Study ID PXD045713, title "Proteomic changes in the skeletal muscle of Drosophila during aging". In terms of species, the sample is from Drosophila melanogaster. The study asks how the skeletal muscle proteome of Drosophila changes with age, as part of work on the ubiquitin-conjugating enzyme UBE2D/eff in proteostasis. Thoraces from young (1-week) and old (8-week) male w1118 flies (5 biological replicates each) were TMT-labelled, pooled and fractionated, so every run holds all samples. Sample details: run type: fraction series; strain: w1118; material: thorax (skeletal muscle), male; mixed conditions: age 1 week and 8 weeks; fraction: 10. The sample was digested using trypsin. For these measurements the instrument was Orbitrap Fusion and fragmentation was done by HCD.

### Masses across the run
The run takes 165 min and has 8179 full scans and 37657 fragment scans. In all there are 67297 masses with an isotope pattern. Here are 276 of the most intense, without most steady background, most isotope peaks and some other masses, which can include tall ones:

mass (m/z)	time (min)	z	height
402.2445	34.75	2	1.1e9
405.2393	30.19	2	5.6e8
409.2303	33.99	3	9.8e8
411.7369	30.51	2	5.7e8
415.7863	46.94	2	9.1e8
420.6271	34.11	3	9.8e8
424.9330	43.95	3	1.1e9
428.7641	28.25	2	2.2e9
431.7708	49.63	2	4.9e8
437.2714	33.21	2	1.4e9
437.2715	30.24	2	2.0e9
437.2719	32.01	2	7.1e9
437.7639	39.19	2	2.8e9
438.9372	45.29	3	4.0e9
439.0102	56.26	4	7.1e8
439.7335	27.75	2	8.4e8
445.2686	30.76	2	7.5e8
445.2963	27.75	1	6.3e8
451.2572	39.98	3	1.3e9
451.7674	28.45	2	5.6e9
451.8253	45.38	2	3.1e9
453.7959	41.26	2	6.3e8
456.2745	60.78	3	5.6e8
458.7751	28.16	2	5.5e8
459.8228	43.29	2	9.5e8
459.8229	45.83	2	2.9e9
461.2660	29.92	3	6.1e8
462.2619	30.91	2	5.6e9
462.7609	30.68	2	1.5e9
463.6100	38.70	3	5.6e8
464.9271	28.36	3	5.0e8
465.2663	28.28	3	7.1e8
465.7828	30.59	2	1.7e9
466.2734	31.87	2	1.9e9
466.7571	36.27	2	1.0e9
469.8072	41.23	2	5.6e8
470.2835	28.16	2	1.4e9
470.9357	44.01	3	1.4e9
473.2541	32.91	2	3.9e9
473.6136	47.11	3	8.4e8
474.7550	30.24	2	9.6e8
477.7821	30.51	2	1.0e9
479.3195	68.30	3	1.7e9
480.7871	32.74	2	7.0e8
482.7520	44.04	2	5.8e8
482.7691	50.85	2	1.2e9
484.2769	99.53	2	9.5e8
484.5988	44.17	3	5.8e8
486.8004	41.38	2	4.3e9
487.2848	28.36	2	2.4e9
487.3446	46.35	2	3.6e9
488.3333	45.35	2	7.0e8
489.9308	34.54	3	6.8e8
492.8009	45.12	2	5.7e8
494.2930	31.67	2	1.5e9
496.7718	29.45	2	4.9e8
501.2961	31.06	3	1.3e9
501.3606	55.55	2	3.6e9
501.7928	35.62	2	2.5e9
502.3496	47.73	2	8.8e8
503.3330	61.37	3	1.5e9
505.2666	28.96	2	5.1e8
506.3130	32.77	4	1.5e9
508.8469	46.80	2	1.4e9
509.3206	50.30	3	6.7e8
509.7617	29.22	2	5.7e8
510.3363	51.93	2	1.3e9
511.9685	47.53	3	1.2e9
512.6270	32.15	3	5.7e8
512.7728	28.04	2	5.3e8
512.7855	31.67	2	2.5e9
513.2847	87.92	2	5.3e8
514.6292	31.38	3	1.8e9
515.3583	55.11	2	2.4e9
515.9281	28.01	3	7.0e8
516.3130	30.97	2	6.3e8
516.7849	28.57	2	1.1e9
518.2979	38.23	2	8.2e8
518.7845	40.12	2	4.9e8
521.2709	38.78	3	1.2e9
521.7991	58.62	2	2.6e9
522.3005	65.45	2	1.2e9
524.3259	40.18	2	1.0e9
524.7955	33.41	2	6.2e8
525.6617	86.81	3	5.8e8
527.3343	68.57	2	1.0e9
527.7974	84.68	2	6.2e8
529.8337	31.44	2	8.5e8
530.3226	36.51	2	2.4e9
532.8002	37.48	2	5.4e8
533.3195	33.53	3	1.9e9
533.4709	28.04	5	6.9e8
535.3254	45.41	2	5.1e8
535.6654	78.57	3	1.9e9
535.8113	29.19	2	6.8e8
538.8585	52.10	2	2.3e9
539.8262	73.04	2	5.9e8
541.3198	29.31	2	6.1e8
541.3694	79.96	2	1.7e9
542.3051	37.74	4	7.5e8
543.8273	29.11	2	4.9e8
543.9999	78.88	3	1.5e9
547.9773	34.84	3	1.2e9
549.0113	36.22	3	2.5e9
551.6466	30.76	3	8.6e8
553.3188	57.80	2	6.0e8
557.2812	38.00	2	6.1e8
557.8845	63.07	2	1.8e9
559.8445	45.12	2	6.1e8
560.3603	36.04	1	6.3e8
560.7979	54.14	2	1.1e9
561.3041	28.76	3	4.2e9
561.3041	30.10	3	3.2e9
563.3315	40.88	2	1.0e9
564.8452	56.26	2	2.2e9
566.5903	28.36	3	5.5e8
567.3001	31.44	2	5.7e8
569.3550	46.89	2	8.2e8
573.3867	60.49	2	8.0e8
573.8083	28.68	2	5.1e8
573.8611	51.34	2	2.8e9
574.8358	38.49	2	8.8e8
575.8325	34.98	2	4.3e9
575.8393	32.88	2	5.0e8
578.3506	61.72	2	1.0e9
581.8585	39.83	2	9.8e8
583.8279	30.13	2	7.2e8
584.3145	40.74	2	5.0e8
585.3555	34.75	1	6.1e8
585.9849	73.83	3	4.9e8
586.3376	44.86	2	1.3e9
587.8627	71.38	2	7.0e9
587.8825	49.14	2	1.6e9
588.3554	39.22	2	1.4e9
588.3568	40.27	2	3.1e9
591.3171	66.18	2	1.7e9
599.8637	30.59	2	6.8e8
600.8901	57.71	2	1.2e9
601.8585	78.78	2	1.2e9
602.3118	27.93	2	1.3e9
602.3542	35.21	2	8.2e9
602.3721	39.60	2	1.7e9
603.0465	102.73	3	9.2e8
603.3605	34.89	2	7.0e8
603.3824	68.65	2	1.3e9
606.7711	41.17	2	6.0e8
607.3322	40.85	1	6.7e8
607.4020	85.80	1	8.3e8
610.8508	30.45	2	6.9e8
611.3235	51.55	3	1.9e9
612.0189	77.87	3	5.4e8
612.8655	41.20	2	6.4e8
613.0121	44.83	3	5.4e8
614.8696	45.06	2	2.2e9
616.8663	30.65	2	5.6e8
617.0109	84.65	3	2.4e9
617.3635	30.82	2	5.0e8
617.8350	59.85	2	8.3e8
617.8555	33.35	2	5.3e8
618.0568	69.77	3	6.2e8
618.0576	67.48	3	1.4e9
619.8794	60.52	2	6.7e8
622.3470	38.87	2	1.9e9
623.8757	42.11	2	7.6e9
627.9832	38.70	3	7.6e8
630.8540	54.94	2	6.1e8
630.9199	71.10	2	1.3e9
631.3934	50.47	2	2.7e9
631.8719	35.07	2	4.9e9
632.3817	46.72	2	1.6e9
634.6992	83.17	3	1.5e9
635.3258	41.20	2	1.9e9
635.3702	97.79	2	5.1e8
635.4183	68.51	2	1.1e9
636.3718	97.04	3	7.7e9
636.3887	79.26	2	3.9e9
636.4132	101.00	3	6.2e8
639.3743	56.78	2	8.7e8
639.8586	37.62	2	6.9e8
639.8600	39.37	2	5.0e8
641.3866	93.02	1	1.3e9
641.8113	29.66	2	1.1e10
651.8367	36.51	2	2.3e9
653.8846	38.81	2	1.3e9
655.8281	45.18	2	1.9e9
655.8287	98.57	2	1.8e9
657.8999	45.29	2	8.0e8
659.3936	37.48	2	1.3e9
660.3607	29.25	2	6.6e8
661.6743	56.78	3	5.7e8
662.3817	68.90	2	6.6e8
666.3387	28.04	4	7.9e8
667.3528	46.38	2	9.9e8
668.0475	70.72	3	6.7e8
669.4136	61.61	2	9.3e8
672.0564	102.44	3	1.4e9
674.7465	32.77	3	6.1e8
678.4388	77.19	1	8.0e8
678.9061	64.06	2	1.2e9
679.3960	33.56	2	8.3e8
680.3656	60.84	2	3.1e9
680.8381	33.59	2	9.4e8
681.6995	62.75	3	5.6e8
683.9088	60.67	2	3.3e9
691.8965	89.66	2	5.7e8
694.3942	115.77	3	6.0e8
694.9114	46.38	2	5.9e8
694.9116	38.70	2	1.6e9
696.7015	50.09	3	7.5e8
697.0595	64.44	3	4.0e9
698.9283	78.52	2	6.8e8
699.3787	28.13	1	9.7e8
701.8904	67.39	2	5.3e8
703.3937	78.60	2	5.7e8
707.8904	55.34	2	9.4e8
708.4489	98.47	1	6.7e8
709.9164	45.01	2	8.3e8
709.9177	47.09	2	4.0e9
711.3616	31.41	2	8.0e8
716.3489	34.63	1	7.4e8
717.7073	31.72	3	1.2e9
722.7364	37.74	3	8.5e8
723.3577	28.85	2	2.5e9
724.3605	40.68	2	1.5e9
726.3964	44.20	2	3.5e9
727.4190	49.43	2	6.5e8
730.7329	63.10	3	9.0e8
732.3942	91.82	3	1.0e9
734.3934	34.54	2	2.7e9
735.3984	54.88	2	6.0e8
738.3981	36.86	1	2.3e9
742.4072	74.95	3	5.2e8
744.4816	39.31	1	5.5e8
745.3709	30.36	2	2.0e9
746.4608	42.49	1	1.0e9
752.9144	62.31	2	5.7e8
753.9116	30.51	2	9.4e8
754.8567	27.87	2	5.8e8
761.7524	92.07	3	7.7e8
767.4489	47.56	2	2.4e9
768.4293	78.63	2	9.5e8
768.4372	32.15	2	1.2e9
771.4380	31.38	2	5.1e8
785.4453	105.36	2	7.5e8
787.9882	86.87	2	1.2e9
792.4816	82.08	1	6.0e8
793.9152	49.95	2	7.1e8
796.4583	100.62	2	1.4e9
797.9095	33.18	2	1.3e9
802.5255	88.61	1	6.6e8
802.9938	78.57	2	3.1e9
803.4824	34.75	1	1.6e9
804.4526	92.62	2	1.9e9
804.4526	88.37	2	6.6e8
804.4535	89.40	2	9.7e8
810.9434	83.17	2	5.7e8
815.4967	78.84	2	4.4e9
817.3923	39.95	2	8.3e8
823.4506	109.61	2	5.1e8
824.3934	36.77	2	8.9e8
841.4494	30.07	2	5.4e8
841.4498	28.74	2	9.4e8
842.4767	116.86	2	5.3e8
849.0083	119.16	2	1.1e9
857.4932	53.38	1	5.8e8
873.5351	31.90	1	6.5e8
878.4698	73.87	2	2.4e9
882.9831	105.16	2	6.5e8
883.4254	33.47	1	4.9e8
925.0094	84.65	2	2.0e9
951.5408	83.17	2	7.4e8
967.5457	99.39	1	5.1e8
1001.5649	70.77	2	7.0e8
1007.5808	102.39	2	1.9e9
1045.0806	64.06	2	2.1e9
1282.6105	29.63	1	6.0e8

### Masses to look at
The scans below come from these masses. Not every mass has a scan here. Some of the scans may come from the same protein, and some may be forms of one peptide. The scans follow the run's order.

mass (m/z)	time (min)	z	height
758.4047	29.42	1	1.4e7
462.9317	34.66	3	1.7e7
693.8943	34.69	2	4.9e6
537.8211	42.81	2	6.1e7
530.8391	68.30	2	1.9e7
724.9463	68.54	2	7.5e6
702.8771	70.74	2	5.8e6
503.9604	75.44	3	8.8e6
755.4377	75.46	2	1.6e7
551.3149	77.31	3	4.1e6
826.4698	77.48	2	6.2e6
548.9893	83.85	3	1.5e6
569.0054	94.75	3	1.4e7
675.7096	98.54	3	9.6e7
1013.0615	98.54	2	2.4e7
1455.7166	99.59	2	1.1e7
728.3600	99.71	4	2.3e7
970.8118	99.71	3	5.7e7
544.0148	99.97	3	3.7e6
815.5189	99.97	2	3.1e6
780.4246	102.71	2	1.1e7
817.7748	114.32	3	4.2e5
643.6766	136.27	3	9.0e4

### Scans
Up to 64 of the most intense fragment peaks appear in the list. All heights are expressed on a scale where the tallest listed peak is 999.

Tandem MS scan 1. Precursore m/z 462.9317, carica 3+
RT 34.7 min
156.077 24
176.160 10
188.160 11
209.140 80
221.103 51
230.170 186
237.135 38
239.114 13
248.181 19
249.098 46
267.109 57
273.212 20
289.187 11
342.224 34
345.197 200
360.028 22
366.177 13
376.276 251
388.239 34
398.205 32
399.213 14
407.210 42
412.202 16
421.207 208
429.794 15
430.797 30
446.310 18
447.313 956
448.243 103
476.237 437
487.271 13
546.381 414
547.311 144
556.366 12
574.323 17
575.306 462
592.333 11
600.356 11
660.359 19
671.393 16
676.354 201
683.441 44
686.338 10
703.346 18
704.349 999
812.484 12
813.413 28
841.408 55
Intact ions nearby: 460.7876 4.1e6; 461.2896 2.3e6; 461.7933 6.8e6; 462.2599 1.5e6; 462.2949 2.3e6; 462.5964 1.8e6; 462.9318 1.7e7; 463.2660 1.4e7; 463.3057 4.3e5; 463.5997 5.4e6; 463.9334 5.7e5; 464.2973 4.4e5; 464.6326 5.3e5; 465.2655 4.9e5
Peptide: (+229.16)-DMVEHVAK(+229.16)
Conf.: almost certain, 99%
Fragment assignments: 376.276 y1 +K(+229.16), 447.313 y2 +A, 546.381 y3 +V, 683.441 y4 +H, 342.224 y4^2, 812.484 y5 +E, 345.197 b1 +(+229.16)-D, 476.237 b2 +M, 575.306 b3 +V, 704.349 b4 +E, 841.408 b5 +H, 421.207 b5^2, 686.338 b4-18, 412.202 b5-18^2, 448.243 a2, 547.311 a3, 676.354 a4, 813.413 a5, 209.140 int. HV-28, 237.135 int. HV, 239.114 int. EH-28, 249.098 int. EH-18, 267.109 int. EH, 366.177 int. VEH, 230.170 intact tag

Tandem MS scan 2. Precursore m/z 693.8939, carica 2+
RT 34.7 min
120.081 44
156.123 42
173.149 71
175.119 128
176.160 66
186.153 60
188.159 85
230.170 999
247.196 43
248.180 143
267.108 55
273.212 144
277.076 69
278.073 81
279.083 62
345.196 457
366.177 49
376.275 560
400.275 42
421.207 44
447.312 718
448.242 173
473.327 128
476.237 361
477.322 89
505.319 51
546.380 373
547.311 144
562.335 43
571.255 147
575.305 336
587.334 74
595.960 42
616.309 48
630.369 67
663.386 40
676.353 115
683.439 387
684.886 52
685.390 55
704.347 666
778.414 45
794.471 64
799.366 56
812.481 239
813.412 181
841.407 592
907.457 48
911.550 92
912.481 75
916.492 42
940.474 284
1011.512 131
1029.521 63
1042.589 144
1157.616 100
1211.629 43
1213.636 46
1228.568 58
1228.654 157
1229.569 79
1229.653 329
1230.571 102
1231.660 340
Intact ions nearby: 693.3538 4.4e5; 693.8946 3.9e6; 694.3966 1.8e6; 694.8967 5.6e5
The same neutral mass as scan 1, in a different charge state and at about the same time. Recurring here: scan 1's b4, b5, b5^2, y1, y2, y3, y4 and y5.
Peptide: (+229.16)-DMVEHVAK(+229.16)
Conf.: almost certain, 99%
Fragment assignments: 376.275 y1 +K(+229.16), 447.312 y2 +A, 546.380 y3 +V, 683.439 y4 +H, 812.481 y5 +E, 911.550 y6 +V, 1042.589 y7 +M, 345.196 b1 +(+229.16)-D, 476.237 b2 +M, 575.305 b3 +V, 704.347 b4 +E, 841.407 b5 +H, 421.207 b5^2, 940.474 b6 +V, 1011.512 b7 +A, 794.471 y5-18, 448.242 a2, 547.311 a3, 676.353 a4, 813.412 a5, 912.481 a6, 684.886 prec-18^2, 267.108 int. EH, 366.177 int. VEH, 230.170 intact tag, 685.390 prec-18^2 isotope

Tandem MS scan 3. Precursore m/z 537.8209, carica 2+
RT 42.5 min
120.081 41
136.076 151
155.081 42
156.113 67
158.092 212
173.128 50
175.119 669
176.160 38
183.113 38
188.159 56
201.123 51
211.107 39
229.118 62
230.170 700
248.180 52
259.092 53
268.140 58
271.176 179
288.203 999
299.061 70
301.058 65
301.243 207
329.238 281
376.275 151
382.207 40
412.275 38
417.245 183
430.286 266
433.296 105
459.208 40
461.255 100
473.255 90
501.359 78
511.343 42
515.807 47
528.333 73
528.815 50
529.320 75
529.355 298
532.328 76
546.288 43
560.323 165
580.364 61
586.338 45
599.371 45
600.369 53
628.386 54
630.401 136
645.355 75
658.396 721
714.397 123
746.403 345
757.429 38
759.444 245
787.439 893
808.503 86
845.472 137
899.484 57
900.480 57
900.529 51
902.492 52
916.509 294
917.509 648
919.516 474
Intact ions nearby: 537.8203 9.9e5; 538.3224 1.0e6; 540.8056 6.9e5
Peptide: (+229.16)-VTVEELR
Conf.: almost certain, 99%
Fragment assignments: 175.119 y1 +R, 288.203 y2 +L, 417.245 y3 +E, 546.288 y4 +E, 645.355 y5 +V, 746.403 y6 +T, 329.238 b1 +(+229.16)-V, 430.286 b2 +T, 529.355 b3 +V, 658.396 b4 +E, 787.439 b5 +E, 900.529 b6 +L, 158.092 y1-17, 271.176 y2-17, 412.275 b2-18, 511.343 b3-18, 301.243 a1, 501.359 a3, 630.401 a4, 759.444 a5, 528.815 prec-18^2, 173.128 int. TV-28, 183.113 int. TV-18, 201.123 int. TV, 211.107 int. VE-18, 229.118 int. VE, 259.092 int. EE, 459.208 int. TVEE, 230.170 intact tag

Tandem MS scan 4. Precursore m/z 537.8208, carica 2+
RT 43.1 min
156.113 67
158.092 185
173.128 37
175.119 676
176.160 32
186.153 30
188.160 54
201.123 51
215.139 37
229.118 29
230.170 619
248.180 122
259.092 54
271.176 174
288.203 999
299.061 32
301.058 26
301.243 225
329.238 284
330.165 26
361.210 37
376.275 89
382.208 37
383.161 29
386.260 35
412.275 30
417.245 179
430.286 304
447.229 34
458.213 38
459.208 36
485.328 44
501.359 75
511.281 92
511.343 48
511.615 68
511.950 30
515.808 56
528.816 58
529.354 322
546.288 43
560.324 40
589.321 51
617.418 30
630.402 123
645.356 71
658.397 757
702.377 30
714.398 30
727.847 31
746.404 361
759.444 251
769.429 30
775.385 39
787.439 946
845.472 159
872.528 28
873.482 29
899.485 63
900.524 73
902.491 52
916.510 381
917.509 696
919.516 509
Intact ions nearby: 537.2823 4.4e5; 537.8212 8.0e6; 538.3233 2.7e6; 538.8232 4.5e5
The same precursor as scan 3. Recurring here: scan 3's b5, b6, y1, y2, y3, y4, y5 and y6.
Peptide: (+229.16)-VTVEELR
Conf.: almost certain, 99%
Fragment assignments: 175.119 y1 +R, 288.203 y2 +L, 417.245 y3 +E, 546.288 y4 +E, 645.356 y5 +V, 746.404 y6 +T, 329.238 b1 +(+229.16)-V, 430.286 b2 +T, 529.354 b3 +V, 658.397 b4 +E, 787.439 b5 +E, 900.524 b6 +L, 158.092 y1-17, 271.176 y2-17, 412.275 b2-18, 511.343 b3-18, 769.429 b5-18, 301.243 a1, 501.359 a3, 630.402 a4, 759.444 a5, 872.528 a6, 528.816 prec-18^2, 173.128 int. TV-28, 201.123 int. TV, 229.118 int. VE, 259.092 int. EE, 330.165 int. TVE, 459.208 int. TVEE, 230.170 intact tag

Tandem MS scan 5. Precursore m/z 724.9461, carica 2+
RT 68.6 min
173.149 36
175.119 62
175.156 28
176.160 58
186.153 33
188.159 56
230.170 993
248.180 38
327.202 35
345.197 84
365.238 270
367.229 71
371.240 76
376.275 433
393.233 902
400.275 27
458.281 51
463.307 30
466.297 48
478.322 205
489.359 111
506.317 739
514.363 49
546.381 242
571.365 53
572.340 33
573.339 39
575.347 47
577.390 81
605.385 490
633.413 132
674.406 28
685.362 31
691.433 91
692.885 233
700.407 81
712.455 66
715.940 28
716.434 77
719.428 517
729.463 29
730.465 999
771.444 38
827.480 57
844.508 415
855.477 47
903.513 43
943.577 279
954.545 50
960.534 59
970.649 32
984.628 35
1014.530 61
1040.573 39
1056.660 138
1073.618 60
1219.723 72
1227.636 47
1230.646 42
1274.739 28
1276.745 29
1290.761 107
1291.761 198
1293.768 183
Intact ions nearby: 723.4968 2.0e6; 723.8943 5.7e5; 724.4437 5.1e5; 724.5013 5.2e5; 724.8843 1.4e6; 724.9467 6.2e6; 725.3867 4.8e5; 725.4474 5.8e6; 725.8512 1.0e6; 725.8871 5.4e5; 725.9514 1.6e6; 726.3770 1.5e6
Peptide: (+229.16)-YIVNPSGLK(+229.16)
Conf.: almost certain, 99%
Fragment assignments: 376.275 y1 +K(+229.16), 489.359 y2 +L, 546.381 y3 +G, 633.413 y4 +S, 730.465 y5 +P, 844.508 y6 +N, 943.577 y7 +V, 1056.660 y8 +I, 393.233 b1 +(+229.16)-Y, 506.317 b2 +I, 605.385 b3 +V, 719.428 b4 +N, 903.513 b6 +PS, 960.534 b7 +G, 1073.618 b8 +L, 712.455 y5-18, 827.480 y6-17, 365.238 a1, 478.322 a2, 577.390 a3, 691.433 a4, 715.940 prec-18^2, 716.434 prec-17^2, 327.202 int. IVN, 230.170 intact tag

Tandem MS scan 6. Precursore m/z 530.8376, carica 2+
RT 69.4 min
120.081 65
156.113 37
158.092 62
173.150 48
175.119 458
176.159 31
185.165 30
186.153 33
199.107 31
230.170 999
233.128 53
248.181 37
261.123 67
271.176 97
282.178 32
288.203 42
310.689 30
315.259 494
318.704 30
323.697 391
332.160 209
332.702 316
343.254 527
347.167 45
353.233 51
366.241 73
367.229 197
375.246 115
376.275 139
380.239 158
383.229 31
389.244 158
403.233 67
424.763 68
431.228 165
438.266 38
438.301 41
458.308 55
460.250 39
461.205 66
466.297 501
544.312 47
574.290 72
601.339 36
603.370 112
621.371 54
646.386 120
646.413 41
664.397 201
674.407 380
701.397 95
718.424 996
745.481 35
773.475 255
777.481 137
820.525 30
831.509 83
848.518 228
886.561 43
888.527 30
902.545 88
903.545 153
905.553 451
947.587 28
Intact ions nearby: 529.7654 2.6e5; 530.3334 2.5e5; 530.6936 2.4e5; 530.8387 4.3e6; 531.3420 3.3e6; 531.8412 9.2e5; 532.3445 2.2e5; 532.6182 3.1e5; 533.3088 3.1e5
Peptide: (+229.16)-IPYAVIR
Conf.: almost certain, 99%
Fragment assignments: 175.119 y1 +R, 288.203 y2 +I, 458.308 y4 +AV, 621.371 y5 +Y, 718.424 y6 +P, 343.254 b1 +(+229.16)-I, 603.370 b3 +PY, 674.407 b4 +A, 773.475 b5 +V, 886.561 b6 +I, 158.092 y1-17, 271.176 y2-17, 701.397 y6-17, 315.259 a1, 646.413 a4, 745.481 a5, 332.160 int. PYA, 431.228 int. PYAV, 544.312 int. PYAVI, 230.170 intact tag

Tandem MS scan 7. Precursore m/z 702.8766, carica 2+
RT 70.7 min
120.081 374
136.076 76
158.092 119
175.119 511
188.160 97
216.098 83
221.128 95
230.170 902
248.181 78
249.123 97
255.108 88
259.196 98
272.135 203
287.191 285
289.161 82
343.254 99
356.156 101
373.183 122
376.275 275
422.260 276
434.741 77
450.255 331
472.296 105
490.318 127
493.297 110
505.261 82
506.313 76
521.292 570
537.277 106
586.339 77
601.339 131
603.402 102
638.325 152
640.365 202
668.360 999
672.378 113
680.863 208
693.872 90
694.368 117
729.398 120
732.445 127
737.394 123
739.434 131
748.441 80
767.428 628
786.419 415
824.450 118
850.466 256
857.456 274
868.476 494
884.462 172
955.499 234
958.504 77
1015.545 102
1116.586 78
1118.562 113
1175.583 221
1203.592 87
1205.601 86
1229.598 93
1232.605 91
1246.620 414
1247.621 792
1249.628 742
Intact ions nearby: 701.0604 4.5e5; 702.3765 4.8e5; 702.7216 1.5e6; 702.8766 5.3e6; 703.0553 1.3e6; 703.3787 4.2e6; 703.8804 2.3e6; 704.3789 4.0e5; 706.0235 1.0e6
Peptide: (+229.16)-GYAFVTFTNR
Conf.: almost certain, 99%
Fragment assignments: 175.119 y1 +R, 289.161 y2 +N, 537.277 y4 +FT, 638.325 y5 +T, 737.394 y6 +V, 884.462 y7 +F, 955.499 y8 +A, 1118.562 y9 +Y, 287.191 b1 +(+229.16)-G, 450.255 b2 +Y, 521.292 b3 +A, 668.360 b4 +F, 767.428 b5 +V, 868.476 b6 +T, 1015.545 b7 +F, 1116.586 b8 +T, 158.092 y1-17, 272.135 y2-17, 373.183 y3-17, 850.466 b6-18, 259.196 a1, 422.260 a2, 493.297 a3, 640.365 a4, 739.434 a5, 693.872 prec-18^2, 694.368 prec-17^2, 216.098 int. TN, 221.128 int. TF-28, 249.123 int. TF, 120.081 immonium F, 136.076 immonium Y, 230.170 intact tag

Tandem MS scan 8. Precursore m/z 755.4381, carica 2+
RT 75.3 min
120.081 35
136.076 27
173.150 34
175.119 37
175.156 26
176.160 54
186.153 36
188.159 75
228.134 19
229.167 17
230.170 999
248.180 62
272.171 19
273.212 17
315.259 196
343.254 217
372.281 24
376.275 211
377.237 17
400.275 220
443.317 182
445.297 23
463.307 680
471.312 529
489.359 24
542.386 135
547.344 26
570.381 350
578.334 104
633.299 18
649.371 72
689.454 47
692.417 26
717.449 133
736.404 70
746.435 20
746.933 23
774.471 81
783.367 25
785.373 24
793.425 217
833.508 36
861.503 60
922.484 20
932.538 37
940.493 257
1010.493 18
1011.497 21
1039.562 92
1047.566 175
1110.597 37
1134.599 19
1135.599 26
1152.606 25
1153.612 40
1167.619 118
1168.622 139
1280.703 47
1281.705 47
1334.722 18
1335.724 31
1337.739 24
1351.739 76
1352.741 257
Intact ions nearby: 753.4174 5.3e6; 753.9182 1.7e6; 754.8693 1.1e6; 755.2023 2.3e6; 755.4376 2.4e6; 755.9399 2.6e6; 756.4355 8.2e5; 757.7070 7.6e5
Peptide: (+229.16)-LGAVFGSADSK(+229.16)
Conf.: almost certain, 99%
Fragment assignments: 376.275 y1 +K(+229.16), 463.307 y2 +S, 578.334 y3 +D, 649.371 y4 +A, 736.404 y5 +S, 793.425 y6 +G, 940.493 y7 +F, 1039.562 y8 +V, 1110.597 y9 +A, 1167.619 y10 +G, 343.254 b1 +(+229.16)-L, 400.275 b2 +G, 471.312 b3 +A, 570.381 b4 +V, 717.449 b5 +F, 774.471 b6 +G, 861.503 b7 +S, 932.538 b8 +A, 1047.566 b9 +D, 1134.599 b10 +S, 445.297 y2-18, 922.484 y7-18, 315.259 a1, 372.281 a2, 443.317 a3, 542.386 a4, 689.454 a5, 833.508 a7, 746.435 prec-18^2, 228.134 int. GAV, 120.081 immonium F, 230.170 intact tag, 746.933 prec-18^2 isotope, 1135.599 b10 isotope, 1168.622 y10 isotope

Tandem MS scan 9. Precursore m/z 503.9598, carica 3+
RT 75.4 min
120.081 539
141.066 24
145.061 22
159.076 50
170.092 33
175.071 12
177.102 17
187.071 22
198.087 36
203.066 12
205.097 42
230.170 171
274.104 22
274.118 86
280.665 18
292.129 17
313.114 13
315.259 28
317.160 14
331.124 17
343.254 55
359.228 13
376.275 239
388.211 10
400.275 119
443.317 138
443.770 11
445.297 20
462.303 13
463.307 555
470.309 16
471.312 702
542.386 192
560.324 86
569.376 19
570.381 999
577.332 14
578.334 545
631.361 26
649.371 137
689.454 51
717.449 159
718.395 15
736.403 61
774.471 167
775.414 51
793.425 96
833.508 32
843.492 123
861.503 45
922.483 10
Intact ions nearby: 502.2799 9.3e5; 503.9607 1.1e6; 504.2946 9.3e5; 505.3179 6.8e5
The same neutral mass as scan 8, in a different charge state and at about the same time. Recurring here: that scan's b6, b7, y1, y2, y3, y4, y5 and y6.
Peptide: (+229.16)-LGAVFGSADSK(+229.16)
Conf.: almost certain, 99%
Fragment assignments: 376.275 y1 +K(+229.16), 463.307 y2 +S, 578.334 y3 +D, 649.371 y4 +A, 736.403 y5 +S, 793.425 y6 +G, 343.254 b1 +(+229.16)-L, 400.275 b2 +G, 471.312 b3 +A, 570.381 b4 +V, 717.449 b5 +F, 774.471 b6 +G, 861.503 b7 +S, 445.297 y2-18, 560.324 y3-18, 280.665 y3-18^2, 631.361 y4-18, 718.395 y5-18, 775.414 y6-18, 388.211 y6-18^2, 922.483 y7-18, 843.492 b7-18, 315.259 a1, 443.317 a3, 542.386 a4, 689.454 a5, 833.508 a7, 141.066 int. SA-18, 145.061 int. GS, 159.076 int. SA, 175.071 int. DS-28, 177.102 int. FG-28, 187.071 int. AD, 203.066 int. DS, 205.097 int. FG, 274.104 int. SAD, 274.118 int. FGS-18, 292.129 int. FGS, 331.124 int. GSAD, 120.081 immonium F, 230.170 intact tag

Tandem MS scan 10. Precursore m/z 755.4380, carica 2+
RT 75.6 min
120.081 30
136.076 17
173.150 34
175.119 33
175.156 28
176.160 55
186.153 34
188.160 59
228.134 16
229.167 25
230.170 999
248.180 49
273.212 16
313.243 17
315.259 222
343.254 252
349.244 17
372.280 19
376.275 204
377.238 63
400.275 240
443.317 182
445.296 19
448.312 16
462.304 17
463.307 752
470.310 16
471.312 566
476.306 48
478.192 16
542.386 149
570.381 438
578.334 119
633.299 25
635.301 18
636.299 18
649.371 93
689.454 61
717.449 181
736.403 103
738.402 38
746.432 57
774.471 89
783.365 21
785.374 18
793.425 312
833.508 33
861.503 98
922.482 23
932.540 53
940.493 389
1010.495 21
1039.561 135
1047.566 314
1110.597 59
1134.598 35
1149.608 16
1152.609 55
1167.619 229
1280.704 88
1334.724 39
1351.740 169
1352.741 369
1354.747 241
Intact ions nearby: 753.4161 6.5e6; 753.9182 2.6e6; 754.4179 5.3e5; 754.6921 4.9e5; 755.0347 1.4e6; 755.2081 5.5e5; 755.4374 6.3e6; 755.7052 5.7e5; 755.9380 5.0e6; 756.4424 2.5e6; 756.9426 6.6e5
The same precursor as scan 8 and at about the same time. The peaks in common include that scan's y3, y4, y5, y6, y7, y8, y9 and y10.
Peptide: (+229.16)-LGAVFGSADSK(+229.16)
Conf.: almost certain, 99%
Fragment assignments: 376.275 y1 +K(+229.16), 463.307 y2 +S, 578.334 y3 +D, 649.371 y4 +A, 736.403 y5 +S, 793.425 y6 +G, 940.493 y7 +F, 1039.561 y8 +V, 1110.597 y9 +A, 1167.619 y10 +G, 343.254 b1 +(+229.16)-L, 400.275 b2 +G, 471.312 b3 +A, 570.381 b4 +V, 717.449 b5 +F, 774.471 b6 +G, 861.503 b7 +S, 932.540 b8 +A, 1047.566 b9 +D, 1134.598 b10 +S, 445.296 y2-18, 922.482 y7-18, 1149.608 y10-18, 315.259 a1, 372.280 a2, 443.317 a3, 542.386 a4, 689.454 a5, 833.508 a7, 746.432 prec-18^2, 228.134 int. GAV, 120.081 immonium F, 230.170 intact tag

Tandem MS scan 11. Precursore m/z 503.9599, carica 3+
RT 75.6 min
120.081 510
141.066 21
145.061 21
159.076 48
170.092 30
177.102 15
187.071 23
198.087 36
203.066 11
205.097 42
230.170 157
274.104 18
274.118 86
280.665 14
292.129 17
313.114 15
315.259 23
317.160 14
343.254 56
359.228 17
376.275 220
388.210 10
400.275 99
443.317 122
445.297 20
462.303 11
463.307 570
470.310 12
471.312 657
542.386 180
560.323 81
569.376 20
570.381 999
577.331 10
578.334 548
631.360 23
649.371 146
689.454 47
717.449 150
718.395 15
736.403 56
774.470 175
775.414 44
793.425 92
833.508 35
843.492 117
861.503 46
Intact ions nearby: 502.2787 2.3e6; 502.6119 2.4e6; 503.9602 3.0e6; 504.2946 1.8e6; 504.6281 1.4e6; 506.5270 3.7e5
Same precursor as scan 9 and at about the same time. Shared peaks include that scan's b6, b7, y1, y2, y3, y4, y5 and y6.
Peptide: (+229.16)-LGAVFGSADSK(+229.16)
Conf.: almost certain, 99%
Fragment assignments: 376.275 y1 +K(+229.16), 463.307 y2 +S, 578.334 y3 +D, 649.371 y4 +A, 736.403 y5 +S, 793.425 y6 +G, 343.254 b1 +(+229.16)-L, 400.275 b2 +G, 471.312 b3 +A, 570.381 b4 +V, 717.449 b5 +F, 774.470 b6 +G, 861.503 b7 +S, 445.297 y2-18, 560.323 y3-18, 280.665 y3-18^2, 631.360 y4-18, 718.395 y5-18, 775.414 y6-18, 388.210 y6-18^2, 843.492 b7-18, 315.259 a1, 443.317 a3, 542.386 a4, 689.454 a5, 833.508 a7, 141.066 int. SA-18, 145.061 int. GS, 159.076 int. SA, 177.102 int. FG-28, 187.071 int. AD, 203.066 int. DS, 205.097 int. FG, 274.104 int. SAD, 274.118 int. FGS-18, 292.129 int. FGS, 120.081 immonium F, 230.170 intact tag

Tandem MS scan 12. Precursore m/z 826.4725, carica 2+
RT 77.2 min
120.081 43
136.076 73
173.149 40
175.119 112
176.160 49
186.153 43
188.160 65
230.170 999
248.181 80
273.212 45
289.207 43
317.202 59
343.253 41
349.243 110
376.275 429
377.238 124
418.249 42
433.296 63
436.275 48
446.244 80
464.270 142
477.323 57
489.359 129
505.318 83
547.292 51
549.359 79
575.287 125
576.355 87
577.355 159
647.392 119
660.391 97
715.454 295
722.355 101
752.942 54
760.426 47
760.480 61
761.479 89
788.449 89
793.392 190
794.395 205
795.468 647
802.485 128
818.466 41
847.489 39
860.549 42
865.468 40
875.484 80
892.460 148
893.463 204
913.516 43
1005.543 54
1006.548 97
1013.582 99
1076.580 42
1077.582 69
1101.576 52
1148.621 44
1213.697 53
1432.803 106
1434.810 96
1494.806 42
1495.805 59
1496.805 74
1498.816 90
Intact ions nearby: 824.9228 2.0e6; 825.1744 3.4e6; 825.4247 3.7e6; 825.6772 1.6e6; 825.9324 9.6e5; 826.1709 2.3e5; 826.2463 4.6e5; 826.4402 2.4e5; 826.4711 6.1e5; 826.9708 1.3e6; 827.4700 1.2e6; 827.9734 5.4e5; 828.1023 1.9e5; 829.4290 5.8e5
Peptide: (+229.16)-SEEFAVIAAEK(+229.16)
Conf.: almost certain, 99%
Fragment assignments: 376.275 y1 +K(+229.16), 505.318 y2 +E, 576.355 y3 +A, 647.392 y4 +A, 760.480 y5 +I, 317.202 b1 +(+229.16)-S, 446.244 b2 +E, 575.287 b3 +E, 722.355 b4 +F, 793.392 b5 +A, 892.460 b6 +V, 1005.543 b7 +I, 1076.580 b8 +A, 289.207 a1, 418.249 a2, 547.292 a3, 120.081 immonium F, 230.170 intact tag

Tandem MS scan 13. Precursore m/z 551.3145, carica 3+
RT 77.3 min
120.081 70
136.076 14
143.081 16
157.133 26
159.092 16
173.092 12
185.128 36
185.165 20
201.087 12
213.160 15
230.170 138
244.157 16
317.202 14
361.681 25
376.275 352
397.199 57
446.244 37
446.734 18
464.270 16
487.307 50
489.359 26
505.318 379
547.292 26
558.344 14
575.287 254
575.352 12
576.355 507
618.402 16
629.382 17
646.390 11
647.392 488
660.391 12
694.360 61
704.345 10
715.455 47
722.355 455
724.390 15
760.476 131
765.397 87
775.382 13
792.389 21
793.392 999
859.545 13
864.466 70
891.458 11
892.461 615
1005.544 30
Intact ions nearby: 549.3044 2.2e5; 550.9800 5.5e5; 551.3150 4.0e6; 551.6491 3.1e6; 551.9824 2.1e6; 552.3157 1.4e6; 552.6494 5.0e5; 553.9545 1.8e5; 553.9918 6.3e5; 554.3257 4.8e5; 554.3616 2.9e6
Same neutral mass as scan 12, at another charge and at about the same time. Recurring here: scan 12's b5, b6, b7, y1, y2, y3, y4 and y5.
Peptide: (+229.16)-SEEFAVIAAEK(+229.16)
Conf.: almost certain, 99%
Fragment assignments: 376.275 y1 +K(+229.16), 505.318 y2 +E, 576.355 y3 +A, 647.392 y4 +A, 760.476 y5 +I, 859.545 y6 +V, 317.202 b1 +(+229.16)-S, 446.244 b2 +E, 575.287 b3 +E, 722.355 b4 +F, 793.392 b5 +A, 892.461 b6 +V, 1005.544 b7 +I, 487.307 y2-18, 244.157 y2-18^2, 558.344 y3-18, 629.382 y4-18, 704.345 b4-18, 775.382 b5-18, 547.292 a3, 694.360 a4, 765.397 a5, 864.466 a6, 143.081 int. AA, 157.133 int. IA-28, 173.092 int. AE-28, 185.128 int. IA, 185.165 int. VI-28, 201.087 int. AE, 213.160 int. VI, 120.081 immonium F, 230.170 intact tag

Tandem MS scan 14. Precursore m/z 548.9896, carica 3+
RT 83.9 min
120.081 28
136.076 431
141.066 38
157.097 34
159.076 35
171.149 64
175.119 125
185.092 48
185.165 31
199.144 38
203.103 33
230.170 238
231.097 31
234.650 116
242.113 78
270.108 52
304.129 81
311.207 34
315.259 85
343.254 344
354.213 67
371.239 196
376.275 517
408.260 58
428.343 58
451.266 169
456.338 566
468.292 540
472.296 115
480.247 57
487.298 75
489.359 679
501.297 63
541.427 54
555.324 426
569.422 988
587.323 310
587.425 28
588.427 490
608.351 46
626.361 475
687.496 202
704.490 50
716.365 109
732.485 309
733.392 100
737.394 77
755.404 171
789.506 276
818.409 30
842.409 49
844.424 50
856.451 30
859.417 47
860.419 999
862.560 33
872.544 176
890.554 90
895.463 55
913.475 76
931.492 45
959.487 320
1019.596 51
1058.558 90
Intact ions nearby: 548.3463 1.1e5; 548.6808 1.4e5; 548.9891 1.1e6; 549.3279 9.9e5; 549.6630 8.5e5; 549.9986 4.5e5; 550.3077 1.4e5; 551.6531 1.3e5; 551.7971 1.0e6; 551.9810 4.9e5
Peptide: (+229.16)-LILYGTEASPPVR
Conf.: almost certain, 99%
Fragment assignments: 175.119 y1 +R, 371.239 y3 +PV, 468.292 y4 +P, 234.650 y4^2, 555.324 y5 +S, 626.361 y6 +A, 755.404 y7 +E, 856.451 y8 +T, 913.475 y9 +G, 343.254 b1 +(+229.16)-L, 456.338 b2 +I, 569.422 b3 +L, 732.485 b4 +Y, 789.506 b5 +G, 890.554 b6 +T, 1019.596 b7 +E, 354.213 y3-17, 451.266 y4-17, 608.351 y6-18, 737.394 y7-18, 895.463 y9-18, 872.544 b6-18, 315.259 a1, 428.343 a2, 541.427 a3, 704.490 a4, 862.560 a6, 141.066 int. GT-18, 157.097 int. SP-28, 159.076 int. GT, 185.092 int. SP, 203.103 int. TE-28, 231.097 int. TE, 136.076 immonium Y, 230.170 intact tag

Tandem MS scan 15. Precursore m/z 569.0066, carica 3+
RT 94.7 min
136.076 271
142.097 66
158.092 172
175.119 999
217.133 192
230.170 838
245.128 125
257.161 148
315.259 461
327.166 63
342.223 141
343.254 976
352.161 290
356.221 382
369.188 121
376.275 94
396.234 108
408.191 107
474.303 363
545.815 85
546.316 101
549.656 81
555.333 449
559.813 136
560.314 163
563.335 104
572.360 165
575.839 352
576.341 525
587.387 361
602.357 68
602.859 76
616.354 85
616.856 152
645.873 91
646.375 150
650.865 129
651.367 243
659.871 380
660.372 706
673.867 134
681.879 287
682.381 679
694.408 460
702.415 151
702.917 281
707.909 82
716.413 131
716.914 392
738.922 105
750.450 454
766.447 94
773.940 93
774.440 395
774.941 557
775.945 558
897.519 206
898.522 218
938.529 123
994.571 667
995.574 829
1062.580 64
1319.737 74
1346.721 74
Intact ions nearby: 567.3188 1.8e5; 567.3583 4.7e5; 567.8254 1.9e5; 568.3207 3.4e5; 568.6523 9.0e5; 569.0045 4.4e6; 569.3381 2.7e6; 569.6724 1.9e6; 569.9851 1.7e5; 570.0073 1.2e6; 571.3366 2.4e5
Peptide: (+229.16)-IPDRPFYISLVR
Conf.: almost certain, 99%
Fragment assignments: 175.119 y1 +R, 474.303 y4 +SLV, 587.387 y5 +I, 750.450 y6 +Y, 897.519 y7 +F, 994.571 y8 +P, 575.839 y9^2 +R, 681.879 y11^2 +PD, 343.254 b1 +(+229.16)-I, 555.333 b3 +PD, 356.221 b4^2 +R, 559.813 b7^2 +PFY, 616.354 b8^2 +I, 659.871 b9^2 +S, 716.413 b10^2 +L, 158.092 y1-17, 257.161 y2-17, 694.408 b4-17, 396.234 b5-17^2, 938.529 b6-17, 650.865 b9-18^2, 315.259 a1, 217.133 int. PF-28, 245.128 int. PF, 369.188 int. PDR, 408.191 int. PFY, 136.076 immonium Y, 230.170 intact tag, 560.314 b7^2 isotope, 898.522 y7 isotope, 995.574 y8 isotope

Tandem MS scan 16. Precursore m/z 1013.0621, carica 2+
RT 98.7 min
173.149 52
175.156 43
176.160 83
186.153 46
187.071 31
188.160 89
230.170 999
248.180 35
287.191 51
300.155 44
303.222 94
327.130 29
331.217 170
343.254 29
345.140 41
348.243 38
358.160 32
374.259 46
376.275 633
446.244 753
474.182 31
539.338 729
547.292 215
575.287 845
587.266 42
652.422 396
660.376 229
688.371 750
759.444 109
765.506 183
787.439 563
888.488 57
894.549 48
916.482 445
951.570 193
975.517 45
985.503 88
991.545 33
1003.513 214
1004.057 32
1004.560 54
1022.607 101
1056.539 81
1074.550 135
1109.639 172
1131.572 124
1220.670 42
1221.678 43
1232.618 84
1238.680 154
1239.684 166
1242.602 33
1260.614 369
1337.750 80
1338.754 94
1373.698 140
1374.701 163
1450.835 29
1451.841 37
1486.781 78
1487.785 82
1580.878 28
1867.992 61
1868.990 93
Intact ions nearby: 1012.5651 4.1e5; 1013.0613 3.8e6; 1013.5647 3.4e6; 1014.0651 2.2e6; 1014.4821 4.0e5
Peptide: (+229.16)-TDELVESAGEIIYK(+229.16)
Conf.: almost certain, 99%
Fragment assignments: 376.275 y1 +K(+229.16), 539.338 y2 +Y, 652.422 y3 +I, 765.506 y4 +I, 894.549 y5 +E, 951.570 y6 +G, 1022.607 y7 +A, 1109.639 y8 +S, 1238.680 y9 +E, 1337.750 y10 +V, 1450.835 y11 +L, 331.217 b1 +(+229.16)-T, 446.244 b2 +D, 575.287 b3 +E, 688.371 b4 +L, 787.439 b5 +V, 916.482 b6 +E, 1003.513 b7 +S, 1074.550 b8 +A, 1131.572 b9 +G, 1260.614 b10 +E, 1373.698 b11 +I, 1486.781 b12 +I, 1220.670 y9-18, 660.376 y10-18^2, 985.503 b7-18, 1056.539 b8-18, 1242.602 b10-18, 303.222 a1, 547.292 a3, 759.444 a5, 888.488 a6, 975.517 a7, 1232.618 a10, 1004.057 prec-18^2, 187.071 int. GE, 300.155 int. GEI, 345.140 int. ESAG, 358.160 int. DEL, 230.170 intact tag, 1004.560 prec-18^2 isotope, 1221.678 y9-18 isotope, 1239.684 y9 isotope, 1338.754 y10 isotope, 1374.701 b11 isotope, 1451.841 y11 isotope, 1487.785 b12 isotope

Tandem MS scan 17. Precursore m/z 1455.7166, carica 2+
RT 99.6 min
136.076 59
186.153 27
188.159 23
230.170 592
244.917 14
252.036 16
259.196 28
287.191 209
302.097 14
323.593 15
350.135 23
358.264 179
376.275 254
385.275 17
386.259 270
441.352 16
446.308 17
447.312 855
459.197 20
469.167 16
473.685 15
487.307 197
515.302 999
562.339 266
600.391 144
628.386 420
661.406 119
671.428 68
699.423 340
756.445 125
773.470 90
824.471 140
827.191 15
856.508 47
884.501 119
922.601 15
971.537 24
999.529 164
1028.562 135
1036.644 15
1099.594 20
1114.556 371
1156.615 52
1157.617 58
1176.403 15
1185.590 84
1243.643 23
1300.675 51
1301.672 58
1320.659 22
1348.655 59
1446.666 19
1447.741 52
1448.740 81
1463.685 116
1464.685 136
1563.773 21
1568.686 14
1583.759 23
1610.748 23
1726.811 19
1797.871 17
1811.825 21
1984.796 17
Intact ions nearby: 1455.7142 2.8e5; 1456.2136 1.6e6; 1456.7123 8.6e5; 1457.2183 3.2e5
Peptide: (+229.16)-GVEIAGQDDAYDFGSGAGFYVDAK(+229.16)
Conf.: almost certain, 99%
Fragment assignments: 376.275 y1 +K(+229.16), 447.312 y2 +A, 562.339 y3 +D, 661.406 y4 +V, 824.471 y5 +Y, 971.537 y6 +F, 1028.562 y7 +G, 1099.594 y8 +A, 1156.615 y9 +G, 1243.643 y10 +S, 1300.675 y11 +G, 1447.741 y12 +F, 287.191 b1 +(+229.16)-G, 386.259 b2 +V, 515.302 b3 +E, 628.386 b4 +I, 699.423 b5 +A, 756.445 b6 +G, 884.501 b7 +Q, 999.529 b8 +D, 1114.556 b9 +D, 1185.590 b10 +A, 1348.655 b11 +Y, 1463.685 b12 +D, 1610.748 b13 +F, 1811.825 b16 +GSG, 1446.666 b12-17, 259.196 a1, 358.264 a2, 487.307 a3, 600.391 a4, 671.428 a5, 856.508 a7, 1320.659 a11, 302.097 int. DDA, 350.135 int. DAY, 136.076 immonium Y, 230.170 intact tag, 1157.617 y9 isotope, 1301.672 y11 isotope, 1448.740 y12 isotope, 1464.685 b12 isotope

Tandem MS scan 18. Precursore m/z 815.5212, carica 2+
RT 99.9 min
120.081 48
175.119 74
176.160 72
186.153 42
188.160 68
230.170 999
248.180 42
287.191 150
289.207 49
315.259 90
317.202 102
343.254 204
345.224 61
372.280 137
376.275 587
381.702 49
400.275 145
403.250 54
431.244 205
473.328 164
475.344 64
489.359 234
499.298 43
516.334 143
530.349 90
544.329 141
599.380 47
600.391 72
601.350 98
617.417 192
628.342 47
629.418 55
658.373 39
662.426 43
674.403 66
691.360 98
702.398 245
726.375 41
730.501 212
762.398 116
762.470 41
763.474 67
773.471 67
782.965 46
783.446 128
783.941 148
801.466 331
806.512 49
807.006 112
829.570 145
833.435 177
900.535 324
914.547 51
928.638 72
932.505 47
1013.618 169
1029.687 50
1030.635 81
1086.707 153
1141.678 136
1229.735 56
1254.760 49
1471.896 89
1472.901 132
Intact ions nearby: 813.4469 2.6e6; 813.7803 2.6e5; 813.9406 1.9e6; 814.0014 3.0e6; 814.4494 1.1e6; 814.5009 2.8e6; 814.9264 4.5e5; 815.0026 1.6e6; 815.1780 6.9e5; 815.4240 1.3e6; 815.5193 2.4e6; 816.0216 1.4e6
Peptide: (+229.16)-SNLGTVVLQLK(+229.16)
Conf.: almost certain, 99%
Fragment assignments: 376.275 y1 +K(+229.16), 489.359 y2 +L, 617.417 y3 +Q, 730.501 y4 +L, 829.570 y5 +V, 928.638 y6 +V, 1029.687 y7 +T, 1086.707 y8 +G, 317.202 b1 +(+229.16)-S, 431.244 b2 +N, 544.329 b3 +L, 601.350 b4 +G, 702.398 b5 +T, 801.466 b6 +V, 900.535 b7 +V, 1013.618 b8 +L, 1141.678 b9 +Q, 1254.760 b10 +L, 289.207 a1, 403.250 a2, 516.334 a3, 674.403 a5, 773.471 a6, 806.512 prec-18^2, 807.006 prec-17^2, 230.170 intact tag

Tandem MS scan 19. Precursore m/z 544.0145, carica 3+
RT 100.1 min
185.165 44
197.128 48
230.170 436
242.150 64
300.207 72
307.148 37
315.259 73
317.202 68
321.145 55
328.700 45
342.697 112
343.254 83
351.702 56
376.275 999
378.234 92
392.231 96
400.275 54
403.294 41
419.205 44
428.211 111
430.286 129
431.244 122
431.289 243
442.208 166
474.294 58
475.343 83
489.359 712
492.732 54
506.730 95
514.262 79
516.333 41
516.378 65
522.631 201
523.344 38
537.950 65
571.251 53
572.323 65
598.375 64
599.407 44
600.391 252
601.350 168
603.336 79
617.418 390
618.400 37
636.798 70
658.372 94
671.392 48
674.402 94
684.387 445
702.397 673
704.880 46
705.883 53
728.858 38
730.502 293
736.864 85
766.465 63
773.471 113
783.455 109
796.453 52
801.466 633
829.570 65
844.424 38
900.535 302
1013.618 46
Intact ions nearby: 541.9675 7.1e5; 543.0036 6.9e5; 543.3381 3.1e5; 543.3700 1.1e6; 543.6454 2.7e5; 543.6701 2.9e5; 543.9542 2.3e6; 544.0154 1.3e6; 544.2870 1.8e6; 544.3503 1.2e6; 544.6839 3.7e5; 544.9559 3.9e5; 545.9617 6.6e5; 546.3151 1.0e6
Same neutral mass as scan 18, in a different charge state and at about the same time. Recurring here: that scan's b6, b7, b8, y1, y2, y3, y4 and y5.
Peptide: (+229.16)-SNLGTVVLQLK(+229.16)
Conf.: almost certain, 99%
Fragment assignments: 376.275 y1 +K(+229.16), 489.359 y2 +L, 617.418 y3 +Q, 730.502 y4 +L, 829.570 y5 +V, 317.202 b1 +(+229.16)-S, 431.244 b2 +N, 601.350 b4 +LG, 702.397 b5 +T, 801.466 b6 +V, 900.535 b7 +V, 1013.618 b8 +L, 599.407 y3-18, 684.387 b5-18, 783.455 b6-18, 516.333 a3, 674.402 a5, 773.471 a6, 242.150 int. LQ, 230.170 intact tag

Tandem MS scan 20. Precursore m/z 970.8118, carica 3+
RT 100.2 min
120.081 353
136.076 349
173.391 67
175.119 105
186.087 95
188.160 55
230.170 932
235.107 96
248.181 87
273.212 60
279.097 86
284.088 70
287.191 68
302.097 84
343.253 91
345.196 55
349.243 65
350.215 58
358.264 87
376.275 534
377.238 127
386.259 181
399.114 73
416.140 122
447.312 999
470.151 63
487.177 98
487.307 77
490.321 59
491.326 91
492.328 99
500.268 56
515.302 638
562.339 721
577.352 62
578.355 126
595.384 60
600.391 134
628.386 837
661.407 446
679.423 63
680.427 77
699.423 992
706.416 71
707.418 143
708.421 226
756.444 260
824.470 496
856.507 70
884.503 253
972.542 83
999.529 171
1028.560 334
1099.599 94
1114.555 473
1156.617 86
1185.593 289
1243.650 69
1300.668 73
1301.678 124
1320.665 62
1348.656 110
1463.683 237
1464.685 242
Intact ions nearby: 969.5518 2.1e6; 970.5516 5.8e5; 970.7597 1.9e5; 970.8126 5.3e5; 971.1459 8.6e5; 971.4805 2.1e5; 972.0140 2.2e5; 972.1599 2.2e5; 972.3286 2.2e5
The same neutral mass as scan 17, at another charge. The peaks in common include that scan's y3, y4, y5, y7, y8, y9, y10 and y11.
Peptide: (+229.16)-GVEIAGQDDAYDFGSGAGFYVDAK(+229.16)
Conf.: almost certain, 99%
Fragment assignments: 376.275 y1 +K(+229.16), 447.312 y2 +A, 562.339 y3 +D, 661.407 y4 +V, 824.470 y5 +Y, 1028.560 y7 +GF, 1099.599 y8 +A, 1156.617 y9 +G, 1243.650 y10 +S, 1300.668 y11 +G, 287.191 b1 +(+229.16)-G, 386.259 b2 +V, 515.302 b3 +E, 628.386 b4 +I, 699.423 b5 +A, 756.444 b6 +G, 884.503 b7 +Q, 999.529 b8 +D, 1114.555 b9 +D, 1185.593 b10 +A, 1348.656 b11 +Y, 1463.683 b12 +D, 358.264 a2, 487.307 a3, 600.391 a4, 856.507 a7, 1320.665 a11, 186.087 int. GQ, 235.107 int. AY, 279.097 int. YD, 302.097 int. DDA, 416.140 int. GQDD, 120.081 immonium F, 136.076 immonium Y, 230.170 intact tag, 1464.685 b12 isotope

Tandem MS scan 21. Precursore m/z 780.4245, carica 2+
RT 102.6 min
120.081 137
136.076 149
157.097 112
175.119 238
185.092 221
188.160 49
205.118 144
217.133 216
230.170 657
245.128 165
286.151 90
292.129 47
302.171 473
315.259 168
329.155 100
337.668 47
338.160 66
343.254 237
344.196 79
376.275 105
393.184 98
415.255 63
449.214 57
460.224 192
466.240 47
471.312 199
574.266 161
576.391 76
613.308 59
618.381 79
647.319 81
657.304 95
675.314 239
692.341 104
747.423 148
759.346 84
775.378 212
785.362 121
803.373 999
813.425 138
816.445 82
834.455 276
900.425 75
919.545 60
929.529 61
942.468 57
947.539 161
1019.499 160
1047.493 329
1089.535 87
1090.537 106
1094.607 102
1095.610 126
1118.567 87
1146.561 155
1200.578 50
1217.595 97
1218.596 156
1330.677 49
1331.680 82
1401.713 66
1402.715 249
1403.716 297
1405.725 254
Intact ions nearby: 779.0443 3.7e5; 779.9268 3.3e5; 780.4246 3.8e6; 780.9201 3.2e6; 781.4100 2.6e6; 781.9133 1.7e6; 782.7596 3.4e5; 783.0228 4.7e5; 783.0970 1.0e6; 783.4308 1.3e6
Peptide: (+229.16)-LQFESIFYQR
Conf.: almost certain, 99%
Fragment assignments: 175.119 y1 +R, 466.240 y3 +YQ, 613.308 y4 +F, 813.425 y6 +SI, 942.468 y7 +E, 1089.535 y8 +F, 1217.595 y9 +Q, 343.254 b1 +(+229.16)-L, 471.312 b2 +Q, 618.381 b3 +F, 747.423 b4 +E, 834.455 b5 +S, 947.539 b6 +I, 1094.607 b7 +F, 286.151 y2-17, 449.214 y3-17, 1200.578 y9-17, 816.445 b5-18, 929.529 b6-18, 315.259 a1, 919.545 a6, 120.081 immonium F, 136.076 immonium Y, 230.170 intact tag, 1090.537 y8 isotope, 1095.610 b7 isotope

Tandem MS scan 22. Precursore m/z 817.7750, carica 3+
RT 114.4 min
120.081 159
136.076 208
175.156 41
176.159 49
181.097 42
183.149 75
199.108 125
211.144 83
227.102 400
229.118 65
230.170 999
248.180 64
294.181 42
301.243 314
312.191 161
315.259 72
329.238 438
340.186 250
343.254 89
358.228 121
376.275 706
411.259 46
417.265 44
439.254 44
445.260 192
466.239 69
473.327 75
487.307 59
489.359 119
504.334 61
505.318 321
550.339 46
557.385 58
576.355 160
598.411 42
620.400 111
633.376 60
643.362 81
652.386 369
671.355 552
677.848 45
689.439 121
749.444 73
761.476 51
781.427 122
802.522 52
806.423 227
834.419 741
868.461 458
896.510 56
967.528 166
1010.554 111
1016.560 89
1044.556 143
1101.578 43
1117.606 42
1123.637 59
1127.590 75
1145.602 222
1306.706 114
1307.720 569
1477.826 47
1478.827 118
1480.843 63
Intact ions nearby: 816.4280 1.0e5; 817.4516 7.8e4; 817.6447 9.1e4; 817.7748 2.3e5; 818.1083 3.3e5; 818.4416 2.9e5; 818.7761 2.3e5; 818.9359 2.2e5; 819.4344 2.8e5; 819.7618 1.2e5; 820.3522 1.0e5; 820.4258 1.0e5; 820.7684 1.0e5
Peptide: (+229.16)-QSPEYPLTPELVSEFEK(+229.16)
Conf.: almost certain, 99%
Fragment assignments: 376.275 y1 +K(+229.16), 505.318 y2 +E, 652.386 y3 +F, 781.427 y4 +E, 868.461 y5 +S, 967.528 y6 +V, 1306.706 y9 +PEL, 358.228 b1 +(+229.16)-Q, 445.260 b2 +S, 671.355 b4 +PE, 834.419 b5 +Y, 1044.556 b7 +PL, 1145.602 b8 +T, 487.307 y2-18, 1127.590 b8-18, 417.265 a2, 643.362 a4, 806.423 a5, 1016.560 a7, 1117.606 a8, 181.097 int. TP-18, 183.149 int. PL-28, 199.108 int. TP, 211.144 int. PL, 227.102 int. PE, 294.181 int. PLT-18, 312.191 int. PLT, 340.186 int. PEL, 439.254 int. PELV, 120.081 immonium F, 136.076 immonium Y, 230.170 intact tag

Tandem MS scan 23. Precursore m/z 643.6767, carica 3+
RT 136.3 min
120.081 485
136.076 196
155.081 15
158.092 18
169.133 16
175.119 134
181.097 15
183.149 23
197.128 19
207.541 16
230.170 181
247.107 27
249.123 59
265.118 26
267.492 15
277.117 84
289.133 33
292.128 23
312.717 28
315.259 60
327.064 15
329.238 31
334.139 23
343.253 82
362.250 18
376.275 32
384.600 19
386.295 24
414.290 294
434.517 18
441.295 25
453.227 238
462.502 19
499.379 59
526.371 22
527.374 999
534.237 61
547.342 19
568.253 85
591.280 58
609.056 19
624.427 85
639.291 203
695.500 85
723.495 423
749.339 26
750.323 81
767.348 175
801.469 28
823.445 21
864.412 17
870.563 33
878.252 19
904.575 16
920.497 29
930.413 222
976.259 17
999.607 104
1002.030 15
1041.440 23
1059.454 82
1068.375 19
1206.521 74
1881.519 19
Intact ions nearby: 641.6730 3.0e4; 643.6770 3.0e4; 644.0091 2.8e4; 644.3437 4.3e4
Peptide: (+229.16)-IALPVFEYQADFMR
Conf.: almost certain, 99%
Fragment assignments: 175.119 y1 +R, 453.227 y3 +FM, 568.253 y4 +D, 639.291 y5 +A, 767.348 y6 +Q, 930.413 y7 +Y, 1059.454 y8 +E, 1206.521 y9 +F, 343.253 b1 +(+229.16)-I, 414.290 b2 +A, 527.374 b3 +L, 624.427 b4 +P, 723.495 b5 +V, 870.563 b6 +F, 999.607 b7 +E, 158.092 y1-17, 289.133 y2-17, 749.339 y6-18, 750.323 y6-17, 1041.440 y8-18, 315.259 a1, 386.295 a2, 499.379 a3, 695.500 a5, 169.133 int. PV-28, 197.128 int. PV, 249.123 int. FE-28, 277.117 int. FE, 292.128 int. YQ, 334.139 int. ADF, 120.081 immonium F, 136.076 immonium Y, 230.170 intact tag

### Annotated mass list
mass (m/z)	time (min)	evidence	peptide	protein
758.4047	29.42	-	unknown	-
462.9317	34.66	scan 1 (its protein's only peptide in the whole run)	(+229.16)-DMVEHVAK(+229.16)	TTLL12 (rests on one peptide)
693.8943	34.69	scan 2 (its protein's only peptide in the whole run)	(+229.16)-DMVEHVAK(+229.16)	TTLL12 (rests on one peptide)
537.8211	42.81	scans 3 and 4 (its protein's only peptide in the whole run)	(+229.16)-VTVEELR	Ugt49B1 (rests on one peptide)
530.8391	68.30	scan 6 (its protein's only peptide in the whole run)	(+229.16)-IPYAVIR	Mul1 (rests on one peptide)
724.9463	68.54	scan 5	(+229.16)-YIVNPSGLK(+229.16)	mgl
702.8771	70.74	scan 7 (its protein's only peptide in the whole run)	(+229.16)-GYAFVTFTNR	Syp (rests on one peptide)
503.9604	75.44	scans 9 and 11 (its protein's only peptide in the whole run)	(+229.16)-LGAVFGSADSK(+229.16)	Ribokinase (O77425) (rests on one peptide)
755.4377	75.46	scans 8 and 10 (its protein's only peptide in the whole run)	(+229.16)-LGAVFGSADSK(+229.16)	Ribokinase (O77425) (rests on one peptide)
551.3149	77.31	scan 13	(+229.16)-SEEFAVIAAEK(+229.16)	mgl
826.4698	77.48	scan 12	(+229.16)-SEEFAVIAAEK(+229.16)	mgl
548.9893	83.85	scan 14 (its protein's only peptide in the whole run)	(+229.16)-LILYGTEASPPVR	GstE8 (rests on one peptide)
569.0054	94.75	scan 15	(+229.16)-IPDRPFYISLVR	Mtp
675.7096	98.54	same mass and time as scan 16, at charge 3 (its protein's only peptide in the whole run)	(+229.16)-TDELVESAGEIIYK(+229.16)	Prosalpha7 (rests on one peptide)
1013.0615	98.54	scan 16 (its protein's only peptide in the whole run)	(+229.16)-TDELVESAGEIIYK(+229.16)	Prosalpha7 (rests on one peptide)
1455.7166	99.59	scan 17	(+229.16)-GVEIAGQDDAYDFGSGAGFYVDAK(+229.16)	S-formylglutathione hydrolase (C6SUZ3)
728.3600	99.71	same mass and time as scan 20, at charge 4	(+229.16)-GVEIAGQDDAYDFGSGAGFYVDAK(+229.16)	S-formylglutathione hydrolase (C6SUZ3)
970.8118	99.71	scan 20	(+229.16)-GVEIAGQDDAYDFGSGAGFYVDAK(+229.16)	S-formylglutathione hydrolase (C6SUZ3)
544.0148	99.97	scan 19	(+229.16)-SNLGTVVLQLK(+229.16)	Dhx15
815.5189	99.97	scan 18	(+229.16)-SNLGTVVLQLK(+229.16)	Dhx15
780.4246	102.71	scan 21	(+229.16)-LQFESIFYQR	Mtp
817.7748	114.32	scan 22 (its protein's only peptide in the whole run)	(+229.16)-QSPEYPLTPELVSEFEK(+229.16)	Cdep (rests on one peptide)
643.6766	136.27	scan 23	(+229.16)-IALPVFEYQADFMR	Dhx15

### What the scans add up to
- Scans 5, 12 and 13: 2 peptides of Megalin, isoform A (mgl, A8JTM7). These scans cover residues 4228-4238 and 4466-4474 of its 4769 residues.
- Scans 15 and 21: 2 peptides of Microsomal triacylglycerol transfer protein (Mtp, Q9VIH3). These scans cover residues 101-112 and 507-516 of its 886 residues.
- Scans 18, 19 and 23: 2 peptides of ATP-dependent RNA helicase DHX15 homolog (Dhx15, Q7K3M5). These scans cover residues 70-83 and 438-448 of its 729 residues.